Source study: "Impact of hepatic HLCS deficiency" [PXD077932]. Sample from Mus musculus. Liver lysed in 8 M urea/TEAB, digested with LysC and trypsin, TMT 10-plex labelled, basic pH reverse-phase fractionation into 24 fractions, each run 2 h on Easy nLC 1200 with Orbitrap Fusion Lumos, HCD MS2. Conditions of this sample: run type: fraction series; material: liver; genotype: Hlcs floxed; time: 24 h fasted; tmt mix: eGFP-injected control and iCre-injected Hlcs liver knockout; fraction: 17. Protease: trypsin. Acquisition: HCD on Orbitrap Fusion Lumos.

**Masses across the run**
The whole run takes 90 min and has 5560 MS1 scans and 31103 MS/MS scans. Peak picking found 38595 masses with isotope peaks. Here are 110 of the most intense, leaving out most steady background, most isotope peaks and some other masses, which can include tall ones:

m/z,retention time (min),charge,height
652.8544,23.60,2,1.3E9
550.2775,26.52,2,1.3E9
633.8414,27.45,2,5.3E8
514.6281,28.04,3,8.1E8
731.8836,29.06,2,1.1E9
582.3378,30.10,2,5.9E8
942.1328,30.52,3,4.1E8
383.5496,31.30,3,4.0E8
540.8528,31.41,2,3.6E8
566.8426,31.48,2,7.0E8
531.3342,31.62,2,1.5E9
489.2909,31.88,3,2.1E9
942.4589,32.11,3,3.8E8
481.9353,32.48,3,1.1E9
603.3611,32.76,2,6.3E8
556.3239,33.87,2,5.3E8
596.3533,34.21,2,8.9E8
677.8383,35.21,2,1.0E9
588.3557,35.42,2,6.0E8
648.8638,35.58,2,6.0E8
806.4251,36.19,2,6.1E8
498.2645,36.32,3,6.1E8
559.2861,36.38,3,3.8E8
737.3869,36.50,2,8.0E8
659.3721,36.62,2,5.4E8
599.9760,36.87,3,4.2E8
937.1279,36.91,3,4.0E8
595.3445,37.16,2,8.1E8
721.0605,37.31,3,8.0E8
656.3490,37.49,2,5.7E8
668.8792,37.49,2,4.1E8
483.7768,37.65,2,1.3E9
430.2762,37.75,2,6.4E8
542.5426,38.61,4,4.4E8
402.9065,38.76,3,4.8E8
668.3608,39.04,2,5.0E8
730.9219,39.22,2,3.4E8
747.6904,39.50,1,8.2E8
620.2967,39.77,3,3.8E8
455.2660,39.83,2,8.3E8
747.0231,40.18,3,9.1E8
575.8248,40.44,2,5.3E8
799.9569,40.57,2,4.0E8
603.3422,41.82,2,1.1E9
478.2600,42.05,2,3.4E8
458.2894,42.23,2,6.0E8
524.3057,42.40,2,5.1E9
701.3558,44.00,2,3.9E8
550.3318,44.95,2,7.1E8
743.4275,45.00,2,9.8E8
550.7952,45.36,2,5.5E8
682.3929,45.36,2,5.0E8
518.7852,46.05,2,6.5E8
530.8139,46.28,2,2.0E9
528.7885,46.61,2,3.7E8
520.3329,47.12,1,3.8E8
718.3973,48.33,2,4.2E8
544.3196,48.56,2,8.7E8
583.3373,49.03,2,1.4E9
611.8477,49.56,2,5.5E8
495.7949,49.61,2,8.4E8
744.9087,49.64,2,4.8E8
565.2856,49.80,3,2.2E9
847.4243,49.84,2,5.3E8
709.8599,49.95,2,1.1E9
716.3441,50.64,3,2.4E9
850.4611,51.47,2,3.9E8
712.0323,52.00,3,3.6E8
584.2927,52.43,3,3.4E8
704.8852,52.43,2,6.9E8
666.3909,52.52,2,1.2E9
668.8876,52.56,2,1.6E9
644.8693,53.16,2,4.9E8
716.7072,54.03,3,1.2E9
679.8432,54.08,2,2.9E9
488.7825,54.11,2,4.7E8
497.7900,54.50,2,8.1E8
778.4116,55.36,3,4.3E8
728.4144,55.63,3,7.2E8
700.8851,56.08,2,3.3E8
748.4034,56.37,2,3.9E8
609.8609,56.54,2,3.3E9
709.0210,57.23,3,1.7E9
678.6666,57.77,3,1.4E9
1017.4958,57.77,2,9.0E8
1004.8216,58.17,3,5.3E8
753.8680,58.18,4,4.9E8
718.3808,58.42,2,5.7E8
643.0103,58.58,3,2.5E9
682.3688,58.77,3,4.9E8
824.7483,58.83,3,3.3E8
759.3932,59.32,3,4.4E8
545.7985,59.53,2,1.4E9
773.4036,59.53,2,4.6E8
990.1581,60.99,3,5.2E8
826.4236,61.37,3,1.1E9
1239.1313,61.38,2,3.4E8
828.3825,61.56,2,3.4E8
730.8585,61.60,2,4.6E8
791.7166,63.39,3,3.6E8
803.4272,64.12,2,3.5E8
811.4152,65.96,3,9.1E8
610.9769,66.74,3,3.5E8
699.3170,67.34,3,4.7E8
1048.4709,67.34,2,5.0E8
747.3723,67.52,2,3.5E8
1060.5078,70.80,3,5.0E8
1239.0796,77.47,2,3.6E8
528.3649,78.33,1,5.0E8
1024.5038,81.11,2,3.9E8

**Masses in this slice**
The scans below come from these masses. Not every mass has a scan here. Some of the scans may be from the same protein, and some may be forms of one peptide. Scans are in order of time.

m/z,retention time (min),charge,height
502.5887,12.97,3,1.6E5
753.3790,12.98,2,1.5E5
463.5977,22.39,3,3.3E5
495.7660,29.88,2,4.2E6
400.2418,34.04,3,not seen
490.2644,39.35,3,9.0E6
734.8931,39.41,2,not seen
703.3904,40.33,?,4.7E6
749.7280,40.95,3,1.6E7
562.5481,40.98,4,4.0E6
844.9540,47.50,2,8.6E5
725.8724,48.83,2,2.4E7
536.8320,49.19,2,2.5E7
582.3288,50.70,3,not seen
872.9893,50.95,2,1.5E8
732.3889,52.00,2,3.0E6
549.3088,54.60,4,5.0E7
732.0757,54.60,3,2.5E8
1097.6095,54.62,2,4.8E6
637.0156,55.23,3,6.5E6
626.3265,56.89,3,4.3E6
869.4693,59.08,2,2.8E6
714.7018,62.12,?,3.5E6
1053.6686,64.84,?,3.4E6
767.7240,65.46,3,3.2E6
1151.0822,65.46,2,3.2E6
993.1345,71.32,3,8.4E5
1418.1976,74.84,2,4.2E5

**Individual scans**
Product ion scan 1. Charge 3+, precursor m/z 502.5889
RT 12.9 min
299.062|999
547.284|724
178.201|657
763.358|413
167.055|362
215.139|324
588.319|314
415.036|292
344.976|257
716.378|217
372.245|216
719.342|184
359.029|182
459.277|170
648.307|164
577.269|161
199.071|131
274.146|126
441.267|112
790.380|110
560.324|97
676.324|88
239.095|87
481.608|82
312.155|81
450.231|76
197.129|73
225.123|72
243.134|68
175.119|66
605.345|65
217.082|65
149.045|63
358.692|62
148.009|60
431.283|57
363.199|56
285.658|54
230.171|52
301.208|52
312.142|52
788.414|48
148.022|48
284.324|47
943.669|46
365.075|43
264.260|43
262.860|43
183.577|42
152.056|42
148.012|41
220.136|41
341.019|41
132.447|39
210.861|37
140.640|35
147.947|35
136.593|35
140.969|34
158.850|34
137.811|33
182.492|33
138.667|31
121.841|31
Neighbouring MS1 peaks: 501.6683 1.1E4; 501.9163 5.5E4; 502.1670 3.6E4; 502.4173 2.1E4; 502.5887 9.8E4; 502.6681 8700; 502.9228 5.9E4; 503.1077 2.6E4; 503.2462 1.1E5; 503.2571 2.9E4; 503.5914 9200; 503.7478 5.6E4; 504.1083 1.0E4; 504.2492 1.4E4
Assigned peaks: 175.119: y1 | 577.269: y5 | 648.307: y6 | 719.342: y7 | 790.380: y8 | 301.208: b1 | 372.245: b2 | 459.277: b3 | 588.319: b4 | 716.378: b5 | 441.267: b3-H2O | 431.283: a3 | 560.324: a4 | 230.171: whole tag
Sequence: (tmt)-AASEQAAANSNSR
ID confidence: secure
Other possibilities: none

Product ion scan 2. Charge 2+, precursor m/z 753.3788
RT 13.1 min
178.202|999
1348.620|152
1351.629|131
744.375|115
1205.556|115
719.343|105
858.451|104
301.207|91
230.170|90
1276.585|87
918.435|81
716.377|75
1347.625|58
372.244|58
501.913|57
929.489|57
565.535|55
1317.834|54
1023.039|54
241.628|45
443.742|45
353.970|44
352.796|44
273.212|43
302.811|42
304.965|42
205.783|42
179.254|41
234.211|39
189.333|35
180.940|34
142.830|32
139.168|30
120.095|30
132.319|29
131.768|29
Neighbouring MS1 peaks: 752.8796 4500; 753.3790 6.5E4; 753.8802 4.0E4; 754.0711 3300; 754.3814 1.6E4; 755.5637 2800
Same neutral mass as scan 1, in a different charge state and at about the same time. Recurring here: that scan's b1, b2, b5 and y7.
Assigned peaks: 719.343: y7 | 918.435: y9 | 1205.556: y12 | 301.207: b1 | 372.244: b2 | 716.377: b5 | 858.451: b7 | 929.489: b8 | 273.212: a1 | 744.375: parent-H2O++ | 230.170: whole tag
Sequence: (tmt)-AASEQAAANSNSR
ID confidence: secure
Other possibilities: none

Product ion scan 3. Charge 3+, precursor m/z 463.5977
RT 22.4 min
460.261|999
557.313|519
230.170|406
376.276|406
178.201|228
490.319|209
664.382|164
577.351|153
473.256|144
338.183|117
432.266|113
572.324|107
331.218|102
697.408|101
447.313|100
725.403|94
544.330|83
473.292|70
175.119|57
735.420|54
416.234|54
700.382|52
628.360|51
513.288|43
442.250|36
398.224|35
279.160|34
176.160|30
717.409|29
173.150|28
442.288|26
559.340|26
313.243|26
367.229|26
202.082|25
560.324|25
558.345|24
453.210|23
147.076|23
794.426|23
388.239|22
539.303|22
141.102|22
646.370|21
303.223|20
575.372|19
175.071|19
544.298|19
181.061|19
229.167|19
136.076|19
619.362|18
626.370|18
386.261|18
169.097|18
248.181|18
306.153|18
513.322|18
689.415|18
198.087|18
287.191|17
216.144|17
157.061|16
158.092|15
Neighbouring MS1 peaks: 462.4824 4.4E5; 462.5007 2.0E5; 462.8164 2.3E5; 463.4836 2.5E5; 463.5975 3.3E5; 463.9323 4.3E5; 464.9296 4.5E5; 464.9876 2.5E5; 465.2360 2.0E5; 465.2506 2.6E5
Assigned peaks: 376.276: y1 | 490.319: y2 | 577.351: y3 | 664.382: y4 | 735.420: y5 | 331.218: b1 | 460.261: b2 | 557.313: b3 | 725.403: b5 | 473.292: y2-NH3 | 559.340: y3-H2O | 560.324: y3-NH3 | 646.370: y4-H2O | 717.409: y5-H2O | 442.250: b2-H2O | 539.303: b3-H2O | 794.426: b6-H2O | 303.223: a1 | 432.266: a2 | 697.408: a5 | 141.102: internal PA-CO | 147.076: internal SS-CO | 157.061: internal SS-H2O | 169.097: internal PA | 175.071: internal SS | 202.082: internal SN | 230.170: whole tag
Sequence: (tmt)-TEPPASSNK(tmt)
ID confidence: secure
Other possibilities: none
Another precursor seems to contribute: (tmt)-GEGVQNQAK(tmt), charge 3, m/z 463.60; its peaks: 416.234: b2 | 447.313: y2 | 473.256: b3 | 572.324: b4 | 575.372: y3 | 689.415: y4 | 700.382: b5

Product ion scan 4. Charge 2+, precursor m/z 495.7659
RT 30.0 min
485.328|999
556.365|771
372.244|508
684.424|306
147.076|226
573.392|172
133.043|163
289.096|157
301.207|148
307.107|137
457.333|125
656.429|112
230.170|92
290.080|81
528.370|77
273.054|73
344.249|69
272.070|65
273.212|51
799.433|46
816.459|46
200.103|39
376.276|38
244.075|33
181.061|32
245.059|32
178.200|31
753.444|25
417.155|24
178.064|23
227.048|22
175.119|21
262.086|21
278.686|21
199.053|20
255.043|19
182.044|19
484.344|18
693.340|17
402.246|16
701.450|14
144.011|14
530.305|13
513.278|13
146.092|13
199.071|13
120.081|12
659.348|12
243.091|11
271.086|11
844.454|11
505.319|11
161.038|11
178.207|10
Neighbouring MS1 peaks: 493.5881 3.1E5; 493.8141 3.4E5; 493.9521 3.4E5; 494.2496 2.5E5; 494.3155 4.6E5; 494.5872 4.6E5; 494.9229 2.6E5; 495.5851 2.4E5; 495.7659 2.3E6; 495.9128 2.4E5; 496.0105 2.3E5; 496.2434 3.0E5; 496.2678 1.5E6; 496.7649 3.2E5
Assigned peaks: 147.076: y1 | 307.107: y2 | 301.207: b1 | 372.244: b2 | 485.328: b3 | 556.365: b4 | 684.424: b5 | 844.454: b6 | 289.096: y2-H2O | 290.080: y2-NH3 | 417.155: y3-H2O | 273.212: a1 | 344.249: a2 | 457.333: a3 | 528.370: a4 | 656.429: a5 | 816.459: a6 | 200.103: internal AQ | 133.043: imm. C(cam) | 230.170: whole tag
Sequence: (tmt)-AALAQC(cam)Q
ID confidence: secure
Other possibilities: none

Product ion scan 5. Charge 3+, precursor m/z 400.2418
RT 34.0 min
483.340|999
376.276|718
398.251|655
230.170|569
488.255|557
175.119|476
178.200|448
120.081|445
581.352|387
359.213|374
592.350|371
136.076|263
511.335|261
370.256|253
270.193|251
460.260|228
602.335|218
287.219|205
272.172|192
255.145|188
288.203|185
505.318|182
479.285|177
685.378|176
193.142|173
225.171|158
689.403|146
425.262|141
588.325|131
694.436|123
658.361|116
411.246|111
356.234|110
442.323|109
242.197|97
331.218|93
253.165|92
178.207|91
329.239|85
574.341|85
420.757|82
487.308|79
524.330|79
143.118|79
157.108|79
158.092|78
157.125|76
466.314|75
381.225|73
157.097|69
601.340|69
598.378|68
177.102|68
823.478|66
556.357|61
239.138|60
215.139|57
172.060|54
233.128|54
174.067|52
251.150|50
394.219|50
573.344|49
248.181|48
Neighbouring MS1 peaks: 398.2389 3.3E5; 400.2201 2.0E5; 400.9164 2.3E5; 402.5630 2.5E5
Assigned peaks: 175.119: y1 | 272.172: y2 | 598.378: y5 | 356.234: y6++ | 420.757: y7++ | 359.213: b1 | 488.255: b2 | 601.340: b3 | 658.361: b4 | 157.108: y1-H2O | 158.092: y1-NH3 | 255.145: y2-NH3 | 411.246: y3-NH3 | 524.330: y4-NH3 | 581.352: y5-NH3 | 694.436: y6-NH3 | 823.478: y7-NH3 | 331.218: a1 | 460.260: a2 | 573.344: a3 | 230.170: whole tag
Sequence: (tmt)-EELGLRPR
ID confidence: secure
Other possibilities: none

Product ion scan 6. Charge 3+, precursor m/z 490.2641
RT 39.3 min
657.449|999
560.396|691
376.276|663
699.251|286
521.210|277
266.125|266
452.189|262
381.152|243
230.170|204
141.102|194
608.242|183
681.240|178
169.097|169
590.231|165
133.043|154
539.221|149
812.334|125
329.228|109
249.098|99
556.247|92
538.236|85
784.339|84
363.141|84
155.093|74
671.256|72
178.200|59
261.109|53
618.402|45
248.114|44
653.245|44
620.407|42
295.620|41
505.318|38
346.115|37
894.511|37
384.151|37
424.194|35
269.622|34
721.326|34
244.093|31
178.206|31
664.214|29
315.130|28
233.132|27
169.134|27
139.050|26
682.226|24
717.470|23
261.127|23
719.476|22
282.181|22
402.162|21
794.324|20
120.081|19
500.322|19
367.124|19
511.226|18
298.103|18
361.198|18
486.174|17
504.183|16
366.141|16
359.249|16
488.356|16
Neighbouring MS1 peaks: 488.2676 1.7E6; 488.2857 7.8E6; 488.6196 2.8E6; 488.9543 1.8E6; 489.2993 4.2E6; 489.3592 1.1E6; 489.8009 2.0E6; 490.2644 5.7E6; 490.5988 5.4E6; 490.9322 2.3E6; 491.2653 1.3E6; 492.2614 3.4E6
Assigned peaks: 376.276: y1 | 560.396: y3 | 657.449: y4 | 329.228: y4++ | 266.125: b2 | 381.152: b3 | 452.189: b4 | 539.221: b5 | 699.251: b6 | 812.334: b7 | 359.249: y1-NH3 | 248.114: b2-H2O | 249.098: b2-NH3 | 363.141: b3-H2O | 521.210: b5-H2O | 261.109: b5-H2O++ | 681.240: b6-H2O | 682.226: b6-NH3 | 794.324: b7-H2O | 424.194: a4 | 511.226: a5 | 671.256: a6 | 784.339: a7 | 141.102: internal PA-CO | 169.097: internal PA | 244.093: internal QD | 282.181: internal LPA | 315.130: internal QDA | 402.162: internal QDAS | 133.043: imm. C(cam) | 230.170: whole tag
Sequence: HQDASC(cam)LPALK(tmt)
ID confidence: secure
Other possibilities: none

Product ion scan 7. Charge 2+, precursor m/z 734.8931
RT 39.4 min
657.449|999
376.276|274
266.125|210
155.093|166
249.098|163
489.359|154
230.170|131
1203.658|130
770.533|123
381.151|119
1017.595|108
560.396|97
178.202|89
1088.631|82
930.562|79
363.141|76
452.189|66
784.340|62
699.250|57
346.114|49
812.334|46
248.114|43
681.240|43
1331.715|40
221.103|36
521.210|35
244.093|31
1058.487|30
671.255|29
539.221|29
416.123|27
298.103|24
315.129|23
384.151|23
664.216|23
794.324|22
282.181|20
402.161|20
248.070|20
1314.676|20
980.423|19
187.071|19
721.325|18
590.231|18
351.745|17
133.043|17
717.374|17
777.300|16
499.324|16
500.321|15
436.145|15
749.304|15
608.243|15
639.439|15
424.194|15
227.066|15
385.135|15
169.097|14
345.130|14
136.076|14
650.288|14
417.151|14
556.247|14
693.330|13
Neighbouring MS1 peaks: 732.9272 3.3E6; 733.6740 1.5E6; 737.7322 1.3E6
Same neutral mass as scan 6, in a different charge state and at about the same time. The peaks in common include scan 6's b3, b4, b5, b6, b7, y1, y3 and y4.
Assigned peaks: 376.276: y1 | 489.359: y2 | 560.396: y3 | 657.449: y4 | 770.533: y5 | 930.562: y6 | 1017.595: y7 | 1088.631: y8 | 1203.658: y9 | 1331.715: y10 | 266.125: b2 | 381.151: b3 | 452.189: b4 | 539.221: b5 | 699.250: b6 | 812.334: b7 | 980.423: b9 | 639.439: y4-H2O | 248.114: b2-H2O | 249.098: b2-NH3 | 363.141: b3-H2O | 521.210: b5-H2O | 681.240: b6-H2O | 794.324: b7-H2O | 424.194: a4 | 671.255: a6 | 784.340: a7 | 169.097: internal PA | 187.071: internal DA | 244.093: internal QD | 248.070: internal SC(cam) | 282.181: internal LPA | 315.129: internal QDA | 402.161: internal QDAS | 133.043: imm. C(cam) | 230.170: whole tag
Sequence: HQDASC(cam)LPALK(tmt)
ID confidence: secure
Other possibilities: none

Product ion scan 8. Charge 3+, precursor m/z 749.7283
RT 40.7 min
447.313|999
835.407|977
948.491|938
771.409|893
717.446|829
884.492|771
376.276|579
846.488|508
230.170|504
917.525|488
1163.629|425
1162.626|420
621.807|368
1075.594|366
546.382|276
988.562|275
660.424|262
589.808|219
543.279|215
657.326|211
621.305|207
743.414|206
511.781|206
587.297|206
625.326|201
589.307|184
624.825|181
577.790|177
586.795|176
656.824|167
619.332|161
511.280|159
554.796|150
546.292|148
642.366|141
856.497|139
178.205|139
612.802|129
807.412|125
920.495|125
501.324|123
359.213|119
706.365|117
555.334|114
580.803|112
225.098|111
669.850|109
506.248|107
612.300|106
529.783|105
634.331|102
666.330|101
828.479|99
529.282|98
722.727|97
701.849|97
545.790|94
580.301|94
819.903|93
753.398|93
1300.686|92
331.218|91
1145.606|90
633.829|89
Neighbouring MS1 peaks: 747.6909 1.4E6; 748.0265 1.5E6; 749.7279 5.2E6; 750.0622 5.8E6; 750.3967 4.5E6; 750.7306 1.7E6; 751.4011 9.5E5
Assigned peaks: 376.276: y1 | 447.313: y2 | 546.382: y3 | 660.424: y4 | 717.446: y5 | 846.488: y6 | 917.525: y7 | 988.562: y8 | 1075.594: y9 | 1162.626: y10 | 771.409: y13++ | 359.213: b1 | 506.248: b2 | 619.332: b3 | 706.365: b4 | 835.407: b5 | 948.491: b6 | 543.279: b7++ | 586.795: b8++ | 828.479: y6-H2O | 529.783: y9-NH3++ | 1145.606: y10-NH3 | 555.334: b3-CH4SO | 642.366: b4-CH4SO | 884.492: b6-CH4SO | 577.790: b8-H2O++ | 621.305: b9-H2O++ | 656.824: b10-H2O++ | 331.218: a1 | 807.412: a5 | 920.495: a6 | 225.098: internal HS | 230.170: whole tag | 587.297: b8++ isotope | 657.326: b10-H2O++ isotope | 1163.629: y10 isotope
Sequence: (tmt)-EM(ox)ISELHSSAAEGNVAK(tmt)
ID confidence: secure
Other possibilities: none

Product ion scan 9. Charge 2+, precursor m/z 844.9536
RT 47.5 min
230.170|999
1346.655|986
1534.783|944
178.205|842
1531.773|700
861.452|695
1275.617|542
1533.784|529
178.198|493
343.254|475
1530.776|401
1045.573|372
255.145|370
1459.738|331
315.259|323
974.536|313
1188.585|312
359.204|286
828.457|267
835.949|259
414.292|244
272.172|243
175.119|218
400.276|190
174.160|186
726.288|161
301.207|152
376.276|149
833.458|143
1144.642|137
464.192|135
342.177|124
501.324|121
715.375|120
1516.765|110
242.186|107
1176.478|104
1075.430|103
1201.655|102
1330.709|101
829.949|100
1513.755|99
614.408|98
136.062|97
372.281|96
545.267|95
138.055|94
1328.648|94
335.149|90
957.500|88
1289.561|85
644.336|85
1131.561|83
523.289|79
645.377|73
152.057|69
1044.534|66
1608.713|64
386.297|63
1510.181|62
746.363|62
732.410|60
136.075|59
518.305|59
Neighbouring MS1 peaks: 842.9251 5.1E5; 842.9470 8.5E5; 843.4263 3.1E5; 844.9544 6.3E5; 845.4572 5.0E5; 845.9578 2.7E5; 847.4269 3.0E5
Assigned peaks: 175.119: y1 | 272.172: y2 | 359.204: y3 | 545.267: y5 | 644.336: y6 | 715.375: y7 | 828.457: y8 | 957.500: y9 | 1044.534: y10 | 1131.561: y11 | 1188.585: y12 | 1275.617: y13 | 1346.655: y14 | 343.254: b1 | 414.292: b2 | 501.324: b3 | 645.377: b5 | 732.410: b6 | 861.452: b7 | 974.536: b8 | 1045.573: b9 | 1144.642: b10 | 1201.655: b11 | 1330.709: b12 | 255.145: y2-NH3 | 342.177: y3-NH3 | 1328.648: y14-H2O | 315.259: a1 | 386.297: a2 | 833.458: a7 | 835.949: parent-H2O++ | 230.170: whole tag
Sequence: (tmt)-LASGSSELAVGESPR
ID confidence: secure
Other possibilities: none

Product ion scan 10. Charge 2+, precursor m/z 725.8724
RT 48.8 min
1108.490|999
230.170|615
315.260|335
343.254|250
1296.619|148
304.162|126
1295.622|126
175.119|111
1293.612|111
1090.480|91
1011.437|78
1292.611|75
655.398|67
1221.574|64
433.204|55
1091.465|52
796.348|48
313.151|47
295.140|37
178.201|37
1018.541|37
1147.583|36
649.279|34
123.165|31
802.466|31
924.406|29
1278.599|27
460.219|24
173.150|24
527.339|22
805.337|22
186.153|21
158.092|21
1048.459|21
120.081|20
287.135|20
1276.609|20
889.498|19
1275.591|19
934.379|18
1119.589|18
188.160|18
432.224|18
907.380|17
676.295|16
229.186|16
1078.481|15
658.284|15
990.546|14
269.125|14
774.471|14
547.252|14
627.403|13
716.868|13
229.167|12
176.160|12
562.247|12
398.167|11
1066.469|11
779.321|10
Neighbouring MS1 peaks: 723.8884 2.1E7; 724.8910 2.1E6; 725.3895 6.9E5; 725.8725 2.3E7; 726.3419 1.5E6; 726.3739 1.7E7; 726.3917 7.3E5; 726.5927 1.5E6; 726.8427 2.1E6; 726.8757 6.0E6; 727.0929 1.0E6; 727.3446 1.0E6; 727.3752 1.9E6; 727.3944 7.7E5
Assigned peaks: 175.119: y1 | 304.162: y2 | 433.204: y3 | 562.247: y4 | 649.279: y5 | 796.348: y6 | 924.406: y7 | 1011.437: y8 | 1108.490: y9 | 343.254: b1 | 527.339: b3 | 655.398: b4 | 802.466: b5 | 889.498: b6 | 1018.541: b7 | 1147.583: b8 | 158.092: y1-NH3 | 287.135: y2-NH3 | 779.321: y6-NH3 | 907.380: y7-NH3 | 1090.480: y9-H2O | 1091.465: y9-NH3 | 315.260: a1 | 627.403: a4 | 774.471: a5 | 990.546: a7 | 1119.589: a8 | 716.868: parent-H2O++ | 295.140: internal PSQ-H2O | 313.151: internal PSQ | 460.219: internal PSQF | 547.252: internal PSQFS | 676.295: internal PSQFSE | 120.081: imm. F | 230.170: whole tag
Sequence: (tmt)-IPSQFSEEER
ID confidence: secure
Other possibilities: none

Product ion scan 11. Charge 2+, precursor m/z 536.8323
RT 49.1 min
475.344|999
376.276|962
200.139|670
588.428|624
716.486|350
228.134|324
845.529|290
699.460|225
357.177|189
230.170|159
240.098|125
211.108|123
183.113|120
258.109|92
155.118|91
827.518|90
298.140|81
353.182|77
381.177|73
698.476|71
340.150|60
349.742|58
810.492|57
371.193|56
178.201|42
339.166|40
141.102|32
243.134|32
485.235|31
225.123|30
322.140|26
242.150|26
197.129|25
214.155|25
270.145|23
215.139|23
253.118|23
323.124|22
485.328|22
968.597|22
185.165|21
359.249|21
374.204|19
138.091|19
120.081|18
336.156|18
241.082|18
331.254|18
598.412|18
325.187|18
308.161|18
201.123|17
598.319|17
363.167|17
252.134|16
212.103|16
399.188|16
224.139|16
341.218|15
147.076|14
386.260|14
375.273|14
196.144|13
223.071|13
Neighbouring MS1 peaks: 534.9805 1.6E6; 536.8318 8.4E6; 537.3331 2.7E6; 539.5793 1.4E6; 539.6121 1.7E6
Assigned peaks: 376.276: y1 | 475.344: y2 | 588.428: y3 | 716.486: y4 | 845.529: y5 | 228.134: b2 | 357.177: b3 | 485.235: b4 | 598.319: b5 | 359.249: y1-NH3 | 698.476: y4-H2O | 699.460: y4-NH3 | 827.518: y5-H2O | 211.108: b2-NH3 | 339.166: b3-H2O | 340.150: b3-NH3 | 200.139: a2 | 214.155: internal QL-CO | 215.139: internal LE-CO | 225.123: internal LE-H2O | 240.098: internal EQ-H2O | 242.150: internal QL | 243.134: internal LE | 258.109: internal EQ | 341.218: internal QLV | 353.182: internal LEQ-H2O | 371.193: internal LEQ | 230.170: whole tag
Sequence: NLEQLVK(tmt)
ID confidence: uncertain
Other possibilities: NLEQIVK(tmt) (uncertain)
The sequence fits with Ile and with Leu.

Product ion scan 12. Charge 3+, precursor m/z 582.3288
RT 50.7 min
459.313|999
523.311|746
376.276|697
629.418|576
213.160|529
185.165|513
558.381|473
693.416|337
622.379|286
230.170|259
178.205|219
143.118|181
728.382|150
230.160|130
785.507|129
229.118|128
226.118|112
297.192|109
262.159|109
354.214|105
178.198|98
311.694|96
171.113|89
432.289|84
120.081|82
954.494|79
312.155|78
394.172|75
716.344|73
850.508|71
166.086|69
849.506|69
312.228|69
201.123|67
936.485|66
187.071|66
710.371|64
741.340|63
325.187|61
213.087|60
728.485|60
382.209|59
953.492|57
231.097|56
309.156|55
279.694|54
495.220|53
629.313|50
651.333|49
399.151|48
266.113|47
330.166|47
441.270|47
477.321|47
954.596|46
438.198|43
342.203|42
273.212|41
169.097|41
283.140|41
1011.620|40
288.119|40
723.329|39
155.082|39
Assigned peaks: 376.276: y1 | 523.311: y2 | 262.159: y2++ | 622.379: y3 | 311.694: y3++ | 693.416: y4 | 849.506: y6 | 213.160: b2 | 312.228: b3 | 441.270: b4 | 728.382: b7 | 953.492: b10 | 459.313: y2-CH4SO | 230.160: y2-CH4SO++ | 558.381: y3-CH4SO | 279.694: y3-CH4SO++ | 629.418: y4-CH4SO | 728.485: y5-CH4SO | 785.507: y6-CH4SO | 710.371: b7-H2O | 185.165: a2 | 143.118: internal VA-CO | 155.082: internal GP | 169.097: internal PA | 171.113: internal VA | 187.071: internal EG | 201.123: internal VE-CO | 213.087: internal ET-H2O | 226.118: internal GPA | 229.118: internal VE | 231.097: internal ET | 283.140: internal GPAG | 288.119: internal TEG | 312.155: internal VET-H2O | 325.187: internal PAGV | 330.166: internal VET | 342.203: internal LVE | 230.170: whole tag | 850.508: y6 isotope
Sequence: VLVETEGPAGVAVM(ox)K(tmt)
ID confidence: secure
Other possibilities: none

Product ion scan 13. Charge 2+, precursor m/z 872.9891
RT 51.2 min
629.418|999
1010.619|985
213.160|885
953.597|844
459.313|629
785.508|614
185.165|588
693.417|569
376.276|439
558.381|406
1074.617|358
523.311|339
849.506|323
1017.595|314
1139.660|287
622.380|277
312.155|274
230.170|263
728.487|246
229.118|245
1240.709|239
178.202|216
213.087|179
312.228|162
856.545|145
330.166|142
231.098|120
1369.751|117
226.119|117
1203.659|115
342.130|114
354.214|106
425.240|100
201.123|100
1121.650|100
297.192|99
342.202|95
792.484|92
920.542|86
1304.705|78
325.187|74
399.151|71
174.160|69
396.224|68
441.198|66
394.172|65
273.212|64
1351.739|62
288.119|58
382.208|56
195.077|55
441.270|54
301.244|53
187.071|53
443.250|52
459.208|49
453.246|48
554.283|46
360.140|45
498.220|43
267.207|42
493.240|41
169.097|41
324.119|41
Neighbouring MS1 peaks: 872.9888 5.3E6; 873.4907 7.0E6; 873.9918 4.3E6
Same neutral mass as scan 12, in a different charge state. Recurring here: that scan's b2, b3, b4, y1, y2, y3, y4 and y6.
Assigned peaks: 376.276: y1 | 523.311: y2 | 622.380: y3 | 693.417: y4 | 792.484: y5 | 849.506: y6 | 920.542: y7 | 1017.595: y8 | 1074.617: y9 | 1203.659: y10 | 1304.705: y11 | 213.160: b2 | 312.228: b3 | 441.270: b4 | 459.313: y2-CH4SO | 558.381: y3-CH4SO | 629.418: y4-CH4SO | 728.487: y5-CH4SO | 785.508: y6-CH4SO | 856.545: y7-CH4SO | 953.597: y8-CH4SO | 1010.619: y9-CH4SO | 1139.660: y10-CH4SO | 1240.709: y11-CH4SO | 1369.751: y12-CH4SO | 185.165: a2 | 226.119: internal GPA | 288.119: internal TEG | 312.155: internal VET-H2O | 325.187: internal PAGV | 330.166: internal VET | 342.130: internal ETE-H2O | 342.202: internal LVE | 360.140: internal ETE | 396.224: internal PAGVA | 443.250: internal LVET | 459.208: internal VETE | 230.170: whole tag
Sequence: VLVETEGPAGVAVM(ox)K(tmt)
ID confidence: secure
Other possibilities: none

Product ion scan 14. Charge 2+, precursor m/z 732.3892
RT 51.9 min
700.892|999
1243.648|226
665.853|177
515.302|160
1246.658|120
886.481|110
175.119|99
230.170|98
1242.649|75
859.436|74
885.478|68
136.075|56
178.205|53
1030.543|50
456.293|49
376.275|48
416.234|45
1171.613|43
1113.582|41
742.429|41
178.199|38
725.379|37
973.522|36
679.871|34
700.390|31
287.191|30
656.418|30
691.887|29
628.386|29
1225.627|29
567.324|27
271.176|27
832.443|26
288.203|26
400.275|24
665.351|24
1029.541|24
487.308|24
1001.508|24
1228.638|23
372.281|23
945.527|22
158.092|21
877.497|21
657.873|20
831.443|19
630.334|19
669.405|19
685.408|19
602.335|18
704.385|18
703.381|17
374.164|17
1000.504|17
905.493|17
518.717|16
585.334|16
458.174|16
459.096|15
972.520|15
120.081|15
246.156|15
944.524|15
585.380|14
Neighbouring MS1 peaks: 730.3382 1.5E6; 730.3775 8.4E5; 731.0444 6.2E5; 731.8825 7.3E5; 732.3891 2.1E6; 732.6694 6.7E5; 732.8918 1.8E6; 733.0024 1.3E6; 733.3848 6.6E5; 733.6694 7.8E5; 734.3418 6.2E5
Assigned peaks: 175.119: y1 | 288.203: y2 | 287.191: b1 | 400.275: b2 | 515.302: b3 | 602.335: b4 | 859.436: b6 | 972.520: b7 | 1029.541: b8 | 158.092: y1-NH3 | 271.176: y2-NH3 | 669.405: y6-CH4SO | 885.478: y8-CH4SO | 1000.504: y9-CH4SO | 372.281: a2 | 487.308: a3 | 831.443: a6 | 944.524: a7 | 700.390: parent-CH4SO++ | 230.170: whole tag
Sequence: (tmt)-GLDSEQLGM(ox)LR
ID confidence: secure
Other possibilities: none

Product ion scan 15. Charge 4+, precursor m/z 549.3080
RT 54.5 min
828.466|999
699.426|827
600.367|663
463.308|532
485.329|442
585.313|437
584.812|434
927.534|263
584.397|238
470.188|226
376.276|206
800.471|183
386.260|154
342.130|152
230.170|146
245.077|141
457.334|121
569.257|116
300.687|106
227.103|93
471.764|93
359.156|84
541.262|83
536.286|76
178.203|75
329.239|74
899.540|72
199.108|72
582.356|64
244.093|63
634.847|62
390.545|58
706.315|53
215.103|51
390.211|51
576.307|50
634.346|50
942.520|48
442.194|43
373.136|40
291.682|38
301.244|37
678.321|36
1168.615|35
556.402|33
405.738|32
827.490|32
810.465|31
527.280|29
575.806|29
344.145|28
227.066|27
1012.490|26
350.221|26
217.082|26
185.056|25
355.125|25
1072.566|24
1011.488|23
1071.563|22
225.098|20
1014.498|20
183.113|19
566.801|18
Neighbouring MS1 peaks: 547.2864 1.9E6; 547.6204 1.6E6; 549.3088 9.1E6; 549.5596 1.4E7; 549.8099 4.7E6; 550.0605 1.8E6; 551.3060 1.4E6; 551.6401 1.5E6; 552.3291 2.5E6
Assigned peaks: 376.276: y1 | 463.308: y2 | 600.367: y3 | 300.687: y3++ | 350.221: y4++ | 827.490: y5 | 942.520: y6 | 471.764: y6++ | 1071.563: y7 | 536.286: y7++ | 1168.615: y8 | 584.812: y8++ | 390.211: y8+++ | 634.346: y9++ | 329.239: b1 | 386.260: b2 | 485.329: b3 | 584.397: b4 | 699.426: b5 | 828.466: b6 | 927.534: b7 | 582.356: y3-H2O | 291.682: y3-H2O++ | 405.738: y5-NH3++ | 527.280: y7-H2O++ | 575.806: y8-H2O++ | 301.244: a1 | 457.334: a3 | 556.402: a4 | 800.471: a6 | 899.540: a7 | 199.108: internal PE-CO | 215.103: internal VD | 217.082: internal DE-CO | 225.098: internal HS | 227.066: internal DE-H2O | 227.103: internal PE | 244.093: internal DQ | 245.077: internal DE | 342.130: internal PED | 344.145: internal VDE | 355.125: internal EDQ-H2O | 373.136: internal EDQ | 470.188: internal PEDQ | 569.257: internal PEDQV | 706.315: internal PEDQVH | 230.170: whole tag | 390.545: y8+++ isotope | 585.313: y8++ isotope | 634.847: y9++ isotope | 1072.566: y7 isotope
Sequence: (tmt)-VGVVDEVVPEDQVHSK(tmt)
ID confidence: secure
Other possibilities: none

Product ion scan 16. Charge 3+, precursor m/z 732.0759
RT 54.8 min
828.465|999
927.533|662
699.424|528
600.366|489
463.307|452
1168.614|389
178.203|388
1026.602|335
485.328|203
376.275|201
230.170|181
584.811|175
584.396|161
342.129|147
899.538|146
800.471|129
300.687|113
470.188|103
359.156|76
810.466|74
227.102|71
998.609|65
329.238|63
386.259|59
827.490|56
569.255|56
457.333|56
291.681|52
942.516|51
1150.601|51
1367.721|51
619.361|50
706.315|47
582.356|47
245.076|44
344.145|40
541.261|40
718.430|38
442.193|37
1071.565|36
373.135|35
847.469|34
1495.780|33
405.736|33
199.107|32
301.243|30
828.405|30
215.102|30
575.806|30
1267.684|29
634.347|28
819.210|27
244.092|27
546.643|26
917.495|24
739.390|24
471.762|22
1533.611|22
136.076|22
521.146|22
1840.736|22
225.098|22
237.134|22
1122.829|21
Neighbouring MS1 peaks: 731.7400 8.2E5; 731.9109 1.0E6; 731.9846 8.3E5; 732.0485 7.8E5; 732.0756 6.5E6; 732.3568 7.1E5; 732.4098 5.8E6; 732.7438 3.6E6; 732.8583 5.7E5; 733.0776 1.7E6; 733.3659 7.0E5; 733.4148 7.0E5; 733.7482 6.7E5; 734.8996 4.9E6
Same neutral mass as scan 15, at another charge and at about the same time. The peaks in common include that scan's y3++, y5, y6, y6++, y7, y8, y8++ and y9++.
Assigned peaks: 376.275: y1 | 463.307: y2 | 600.366: y3 | 300.687: y3++ | 827.490: y5 | 942.516: y6 | 471.762: y6++ | 1071.565: y7 | 1168.614: y8 | 584.811: y8++ | 1267.684: y9 | 634.347: y9++ | 329.238: b1 | 386.259: b2 | 485.328: b3 | 584.396: b4 | 699.424: b5 | 828.465: b6 | 927.533: b7 | 1026.602: b8 | 1367.721: b11 | 1495.780: b12 | 582.356: y3-H2O | 291.681: y3-H2O++ | 405.736: y5-NH3++ | 1150.601: y8-H2O | 575.806: y8-H2O++ | 739.390: y11-H2O++ | 301.243: a1 | 457.333: a3 | 800.471: a6 | 899.538: a7 | 998.609: a8 | 199.107: internal PE-CO | 215.102: internal VD | 225.098: internal HS | 227.102: internal PE | 237.134: internal VH | 244.092: internal DQ | 245.076: internal DE | 342.129: internal PED | 344.145: internal VDE | 373.135: internal EDQ | 470.188: internal PEDQ | 569.255: internal PEDQV | 706.315: internal PEDQVH | 230.170: whole tag
Sequence: (tmt)-VGVVDEVVPEDQVHSK(tmt)
ID confidence: secure
Other possibilities: none

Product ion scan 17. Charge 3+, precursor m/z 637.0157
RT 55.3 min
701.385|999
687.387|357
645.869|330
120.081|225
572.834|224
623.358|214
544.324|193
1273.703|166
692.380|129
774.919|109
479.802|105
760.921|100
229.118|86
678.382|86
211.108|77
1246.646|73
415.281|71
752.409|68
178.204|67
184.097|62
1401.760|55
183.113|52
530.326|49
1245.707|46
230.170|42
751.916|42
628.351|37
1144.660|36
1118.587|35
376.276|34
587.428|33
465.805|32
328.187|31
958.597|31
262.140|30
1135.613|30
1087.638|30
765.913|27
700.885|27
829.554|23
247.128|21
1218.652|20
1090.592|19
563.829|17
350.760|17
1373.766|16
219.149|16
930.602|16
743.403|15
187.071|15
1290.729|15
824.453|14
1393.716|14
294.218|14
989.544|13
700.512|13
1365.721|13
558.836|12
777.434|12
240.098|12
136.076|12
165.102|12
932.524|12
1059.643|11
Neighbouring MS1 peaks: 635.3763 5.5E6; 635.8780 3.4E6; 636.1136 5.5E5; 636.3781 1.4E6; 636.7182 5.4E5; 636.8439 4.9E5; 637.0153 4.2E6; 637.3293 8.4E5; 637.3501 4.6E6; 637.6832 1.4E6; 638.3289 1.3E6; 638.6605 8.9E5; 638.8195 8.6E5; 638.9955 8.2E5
Assigned peaks: -
Sequence: no confident match

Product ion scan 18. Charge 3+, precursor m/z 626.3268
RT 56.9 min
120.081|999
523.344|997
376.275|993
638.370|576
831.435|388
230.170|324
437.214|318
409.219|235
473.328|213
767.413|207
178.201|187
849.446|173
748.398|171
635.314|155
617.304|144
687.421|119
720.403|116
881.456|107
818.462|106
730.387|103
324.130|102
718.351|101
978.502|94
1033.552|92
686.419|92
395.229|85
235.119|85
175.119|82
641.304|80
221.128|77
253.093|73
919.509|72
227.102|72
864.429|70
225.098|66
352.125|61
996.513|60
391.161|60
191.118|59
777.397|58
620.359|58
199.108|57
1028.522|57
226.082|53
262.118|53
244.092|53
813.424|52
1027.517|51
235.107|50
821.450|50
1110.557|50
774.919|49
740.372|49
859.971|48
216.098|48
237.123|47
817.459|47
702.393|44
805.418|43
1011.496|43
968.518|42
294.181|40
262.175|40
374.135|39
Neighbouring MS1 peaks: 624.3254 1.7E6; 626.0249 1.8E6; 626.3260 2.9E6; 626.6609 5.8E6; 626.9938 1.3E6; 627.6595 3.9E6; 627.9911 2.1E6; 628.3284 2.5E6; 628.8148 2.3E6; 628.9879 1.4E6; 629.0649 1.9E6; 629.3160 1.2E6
Assigned peaks: 376.275: y1 | 523.344: y2 | 262.175: y2++ | 638.370: y3 | 767.413: y4 | 881.456: y5 | 1028.522: y6 | 437.214: b4 | 635.314: b6 | 748.398: b7 | 849.446: b8 | 996.513: b9 | 1110.557: b10 | 620.359: y3-H2O | 864.429: y5-NH3 | 1011.496: y6-NH3 | 617.304: b6-H2O | 730.387: b7-H2O | 831.435: b8-H2O | 978.502: b9-H2O | 409.219: a4 | 720.403: a7 | 821.450: a8 | 968.518: a9 | 199.108: internal PT | 216.098: internal NE-CO | 225.098: internal DH-CO | 226.082: internal NE-H2O | 235.119: internal HP | 244.092: internal NE | 253.093: internal DH | 262.118: internal FN | 324.130: internal ADH | 391.161: internal FNE | 120.081: imm. F | 230.170: whole tag
Sequence: IADHPTLTFNEDFK(tmt)
ID confidence: secure
Other possibilities: none

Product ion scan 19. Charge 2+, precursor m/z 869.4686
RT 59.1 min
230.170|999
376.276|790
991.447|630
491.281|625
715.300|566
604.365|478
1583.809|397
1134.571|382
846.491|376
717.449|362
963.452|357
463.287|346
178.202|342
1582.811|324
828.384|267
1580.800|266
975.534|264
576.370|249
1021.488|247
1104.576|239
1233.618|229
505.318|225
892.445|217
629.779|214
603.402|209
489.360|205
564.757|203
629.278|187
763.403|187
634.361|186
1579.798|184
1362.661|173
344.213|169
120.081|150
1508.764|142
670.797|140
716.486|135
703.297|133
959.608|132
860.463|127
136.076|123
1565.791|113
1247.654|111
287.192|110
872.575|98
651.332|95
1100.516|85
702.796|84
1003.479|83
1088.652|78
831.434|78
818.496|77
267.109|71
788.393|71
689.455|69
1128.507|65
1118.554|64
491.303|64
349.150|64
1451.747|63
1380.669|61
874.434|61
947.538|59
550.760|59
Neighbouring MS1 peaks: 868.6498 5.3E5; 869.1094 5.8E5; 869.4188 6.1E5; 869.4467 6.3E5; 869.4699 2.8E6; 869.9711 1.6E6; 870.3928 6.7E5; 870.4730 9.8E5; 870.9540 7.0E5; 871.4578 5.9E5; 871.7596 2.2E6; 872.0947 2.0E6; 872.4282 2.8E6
Assigned peaks: 376.276: y1 | 505.318: y2 | 634.361: y3 | 763.403: y4 | 892.445: y5 | 1021.488: y6 | 1134.571: y7 | 1247.654: y8 | 1451.747: y10 | 287.192: b1 | 344.213: b2 | 491.281: b3 | 604.365: b4 | 717.449: b5 | 846.491: b6 | 975.534: b7 | 1104.576: b8 | 1233.618: b9 | 1362.661: b10 | 874.434: y5-H2O | 1003.479: y6-H2O | 463.287: a3 | 576.370: a4 | 689.455: a5 | 818.496: a6 | 947.538: a7 | 860.463: parent-H2O++ | 120.081: imm. F | 230.170: whole tag
Sequence: (tmt)-GGFILEEEEEK(tmt)
ID confidence: secure
Other possibilities: none

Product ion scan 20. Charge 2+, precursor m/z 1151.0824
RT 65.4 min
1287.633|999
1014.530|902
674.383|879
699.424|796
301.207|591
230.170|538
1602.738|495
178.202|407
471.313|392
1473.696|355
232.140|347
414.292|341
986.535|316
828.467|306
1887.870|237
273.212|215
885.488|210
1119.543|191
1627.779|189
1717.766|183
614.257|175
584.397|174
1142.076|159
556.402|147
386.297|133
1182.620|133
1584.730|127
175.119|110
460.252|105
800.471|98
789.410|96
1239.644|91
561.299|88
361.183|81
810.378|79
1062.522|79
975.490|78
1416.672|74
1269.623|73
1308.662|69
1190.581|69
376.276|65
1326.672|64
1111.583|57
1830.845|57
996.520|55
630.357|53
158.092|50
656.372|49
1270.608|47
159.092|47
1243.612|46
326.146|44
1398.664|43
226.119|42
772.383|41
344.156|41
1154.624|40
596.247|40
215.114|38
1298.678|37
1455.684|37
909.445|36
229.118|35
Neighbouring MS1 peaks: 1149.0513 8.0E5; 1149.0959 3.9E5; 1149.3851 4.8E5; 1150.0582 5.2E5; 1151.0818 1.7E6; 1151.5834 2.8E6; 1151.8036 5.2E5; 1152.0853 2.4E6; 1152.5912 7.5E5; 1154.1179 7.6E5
Assigned peaks: 175.119: y1 | 232.140: y2 | 361.183: y3 | 460.252: y4 | 561.299: y5 | 674.383: y6 | 789.410: y7 | 975.490: y8 | 1062.522: y9 | 1119.543: y10 | 1190.581: y11 | 1287.633: y12 | 1416.672: y13 | 1473.696: y14 | 1602.738: y15 | 1717.766: y16 | 1830.845: y17 | 1887.870: y18 | 301.207: b1 | 414.292: b2 | 471.313: b3 | 584.397: b4 | 699.424: b5 | 828.467: b6 | 885.488: b7 | 1014.530: b8 | 1111.583: b9 | 1182.620: b10 | 1239.644: b11 | 1326.672: b12 | 1627.779: b14 | 158.092: y1-NH3 | 215.114: y2-NH3 | 344.156: y3-NH3 | 656.372: y6-H2O | 772.383: y7-NH3 | 1269.623: y12-H2O | 1270.608: y12-NH3 | 1398.664: y13-H2O | 1455.684: y14-H2O | 1584.730: y15-H2O | 996.520: b8-H2O | 1308.662: b12-H2O | 273.212: a1 | 386.297: a2 | 556.402: a4 | 800.471: a6 | 986.535: a8 | 1154.624: a10 | 1298.678: a12 | 1142.076: parent-H2O++ | 226.119: internal PAG | 229.118: internal LD | 614.257: internal PAGSWD | 159.092: imm. W | 230.170: whole tag
Sequence: (tmt)-ALGLDEGEPAGSWDLTVEGR
ID confidence: secure
Other possibilities: none

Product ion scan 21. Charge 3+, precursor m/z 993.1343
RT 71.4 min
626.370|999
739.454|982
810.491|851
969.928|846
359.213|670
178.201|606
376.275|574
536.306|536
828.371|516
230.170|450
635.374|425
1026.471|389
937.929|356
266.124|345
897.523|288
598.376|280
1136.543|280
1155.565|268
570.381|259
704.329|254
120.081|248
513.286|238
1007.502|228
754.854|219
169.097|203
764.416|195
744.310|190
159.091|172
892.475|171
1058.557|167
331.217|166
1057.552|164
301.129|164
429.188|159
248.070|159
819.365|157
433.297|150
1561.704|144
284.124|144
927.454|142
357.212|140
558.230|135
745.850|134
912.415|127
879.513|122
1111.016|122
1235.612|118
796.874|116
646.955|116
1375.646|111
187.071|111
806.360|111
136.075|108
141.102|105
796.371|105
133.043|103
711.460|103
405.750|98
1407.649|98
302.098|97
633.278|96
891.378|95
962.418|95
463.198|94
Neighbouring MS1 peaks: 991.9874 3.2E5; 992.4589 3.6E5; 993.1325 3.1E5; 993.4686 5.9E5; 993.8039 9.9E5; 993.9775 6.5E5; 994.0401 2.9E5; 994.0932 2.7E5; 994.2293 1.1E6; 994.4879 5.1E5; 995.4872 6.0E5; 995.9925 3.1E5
Assigned peaks: 357.212: y4 | 359.213: b1 | 513.286: b3 | 626.370: b4 | 739.454: b5 | 810.491: b6 | 897.523: b7 | 1057.552: b8 | 879.513: b7-H2O | 331.217: a1 | 598.376: a4 | 711.460: a5 | 302.098: internal DGE | 429.188: internal YHQ | 463.198: internal FWE | 558.230: internal EYHQ | 120.081: imm. F | 133.043: imm. C(cam) | 136.075: imm. Y | 159.091: imm. W | 230.170: whole tag | 1058.557: b8 isotope
Sequence: (tmt)-EPGLLASC(cam)SDDGEVAFWEYHQPAGL
ID confidence: probable
Other possibilities: none

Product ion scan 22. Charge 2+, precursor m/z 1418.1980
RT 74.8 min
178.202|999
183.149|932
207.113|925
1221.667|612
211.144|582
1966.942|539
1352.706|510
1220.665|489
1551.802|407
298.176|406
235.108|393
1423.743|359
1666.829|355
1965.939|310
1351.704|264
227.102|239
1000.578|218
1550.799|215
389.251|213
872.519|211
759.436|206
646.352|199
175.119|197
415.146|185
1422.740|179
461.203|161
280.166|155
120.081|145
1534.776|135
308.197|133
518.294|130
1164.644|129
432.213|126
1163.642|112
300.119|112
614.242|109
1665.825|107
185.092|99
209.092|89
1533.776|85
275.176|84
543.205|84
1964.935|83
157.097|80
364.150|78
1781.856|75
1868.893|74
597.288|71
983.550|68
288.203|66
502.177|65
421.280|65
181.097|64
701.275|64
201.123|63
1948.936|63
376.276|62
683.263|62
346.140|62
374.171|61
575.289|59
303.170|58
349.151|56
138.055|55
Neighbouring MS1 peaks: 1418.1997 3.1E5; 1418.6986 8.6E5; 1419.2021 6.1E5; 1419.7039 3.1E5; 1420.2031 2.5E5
Assigned peaks: 175.119: y1 | 288.203: y2 | 389.251: y3 | 518.294: y4 | 646.352: y5 | 759.436: y6 | 872.519: y7 | 1000.578: y8 | 1163.642: y9 | 1220.665: y10 | 1351.704: y11 | 1422.740: y12 | 1550.799: y13 | 1665.825: y14 | 1964.935: y17 | 235.108: b2 | 364.150: b3 | 461.203: b4 | 983.550: y8-NH3 | 1533.776: y13-NH3 | 346.140: b3-H2O | 207.113: a2 | 280.166: internal PIS-H2O | 298.176: internal PIS | 300.119: internal PSD | 308.197: internal PLP | 349.151: internal GYQ | 374.171: internal FEP | 415.146: internal PSDD | 421.280: internal PLPI | 543.205: internal PSDDQ | 597.288: internal PISPSD | 614.242: internal PSDDQA | 120.081: imm. F | 1164.644: y9 isotope | 1221.667: y10 isotope | 1534.776: y13-NH3 isotope
Sequence: SFEPLPISPSDDQAMGYQLLQETIR
ID confidence: secure
Other possibilities: none

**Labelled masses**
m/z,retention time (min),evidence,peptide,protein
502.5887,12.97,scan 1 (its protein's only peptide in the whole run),(tmt)-AASEQAAANSNSR,Lmf2 (rests on one peptide)
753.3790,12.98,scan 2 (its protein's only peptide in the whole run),(tmt)-AASEQAAANSNSR,Lmf2 (rests on one peptide)
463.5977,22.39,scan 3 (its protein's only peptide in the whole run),(tmt)-TEPPASSNK(tmt),Fndc3a (rests on one peptide)
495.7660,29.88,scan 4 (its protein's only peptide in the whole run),(tmt)-AALAQC(cam)Q,Selenow (rests on one peptide)
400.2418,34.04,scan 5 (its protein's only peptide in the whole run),(tmt)-EELGLRPR,Ssh3 (rests on one peptide)
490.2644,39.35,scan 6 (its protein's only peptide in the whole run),HQDASC(cam)LPALK(tmt),Pitrm1 (rests on one peptide)
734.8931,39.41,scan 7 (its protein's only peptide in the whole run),HQDASC(cam)LPALK(tmt),Pitrm1 (rests on one peptide)
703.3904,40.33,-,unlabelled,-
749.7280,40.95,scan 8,(tmt)-EM(ox)ISELHSSAAEGNVAK(tmt),Nudt12
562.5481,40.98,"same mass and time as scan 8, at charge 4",(tmt)-EM(ox)ISELHSSAAEGNVAK(tmt),Nudt12
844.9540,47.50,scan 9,(tmt)-LASGSSELAVGESPR,Snx7
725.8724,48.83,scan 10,(tmt)-IPSQFSEEER,Pm20d1
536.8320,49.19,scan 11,NLEQLVK(tmt) (I or L uncertain),Cpn2 (or a close relative)
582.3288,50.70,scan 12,VLVETEGPAGVAVM(ox)K(tmt),Eci1
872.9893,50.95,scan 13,VLVETEGPAGVAVM(ox)K(tmt),Eci1
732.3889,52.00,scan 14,(tmt)-GLDSEQLGM(ox)LR,Stat2
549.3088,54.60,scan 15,(tmt)-VGVVDEVVPEDQVHSK(tmt),Eci1
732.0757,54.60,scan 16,(tmt)-VGVVDEVVPEDQVHSK(tmt),Eci1
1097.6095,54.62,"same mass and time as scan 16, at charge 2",(tmt)-VGVVDEVVPEDQVHSK(tmt),Eci1
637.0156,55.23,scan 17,unlabelled,-
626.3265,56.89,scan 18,IADHPTLTFNEDFK(tmt),Snx7
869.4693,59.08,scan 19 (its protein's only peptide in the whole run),(tmt)-GGFILEEEEEK(tmt),Xpa (rests on one peptide)
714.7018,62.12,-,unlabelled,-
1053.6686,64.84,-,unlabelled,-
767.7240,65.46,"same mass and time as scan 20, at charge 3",(tmt)-ALGLDEGEPAGSWDLTVEGR,Cpn2
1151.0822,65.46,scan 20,(tmt)-ALGLDEGEPAGSWDLTVEGR,Cpn2
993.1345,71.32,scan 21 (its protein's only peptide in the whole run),(tmt)-EPGLLASC(cam)SDDGEVAFWEYHQPAGL,Ciao1 (rests on one peptide)
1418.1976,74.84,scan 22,SFEPLPISPSDDQAMGYQLLQETIR,Pm20d1

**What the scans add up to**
- Scans 9 and 18: 2 peptides of Sorting nexin 7 (Snx7, F8WI30). These scans cover residues 6-20 and 186-199 of its 445 residues.
- Scans 10 and 22: 2 peptides of N-fatty-acyl-amino acid synthase/hydrolase PM20D1 (Pm20d1, Q8C165). These scans cover residues 39-48 and 394-418 of its 503 residues.
- Scans 11 and 20: 2 peptides of Carboxypeptidase N subunit 2 (Cpn2, Q9DBB9). These scans cover residues 335-341 and 456-475 of its 547 residues. 1 of the peptides could also come from a close relative.
- Scans 12, 13, 15 and 16: 2 peptides of Enoyl-CoA delta isomerase 1, mitochondrial (Eci1, P42125). These scans cover residues 34-48 and 207-222 of its 289 residues.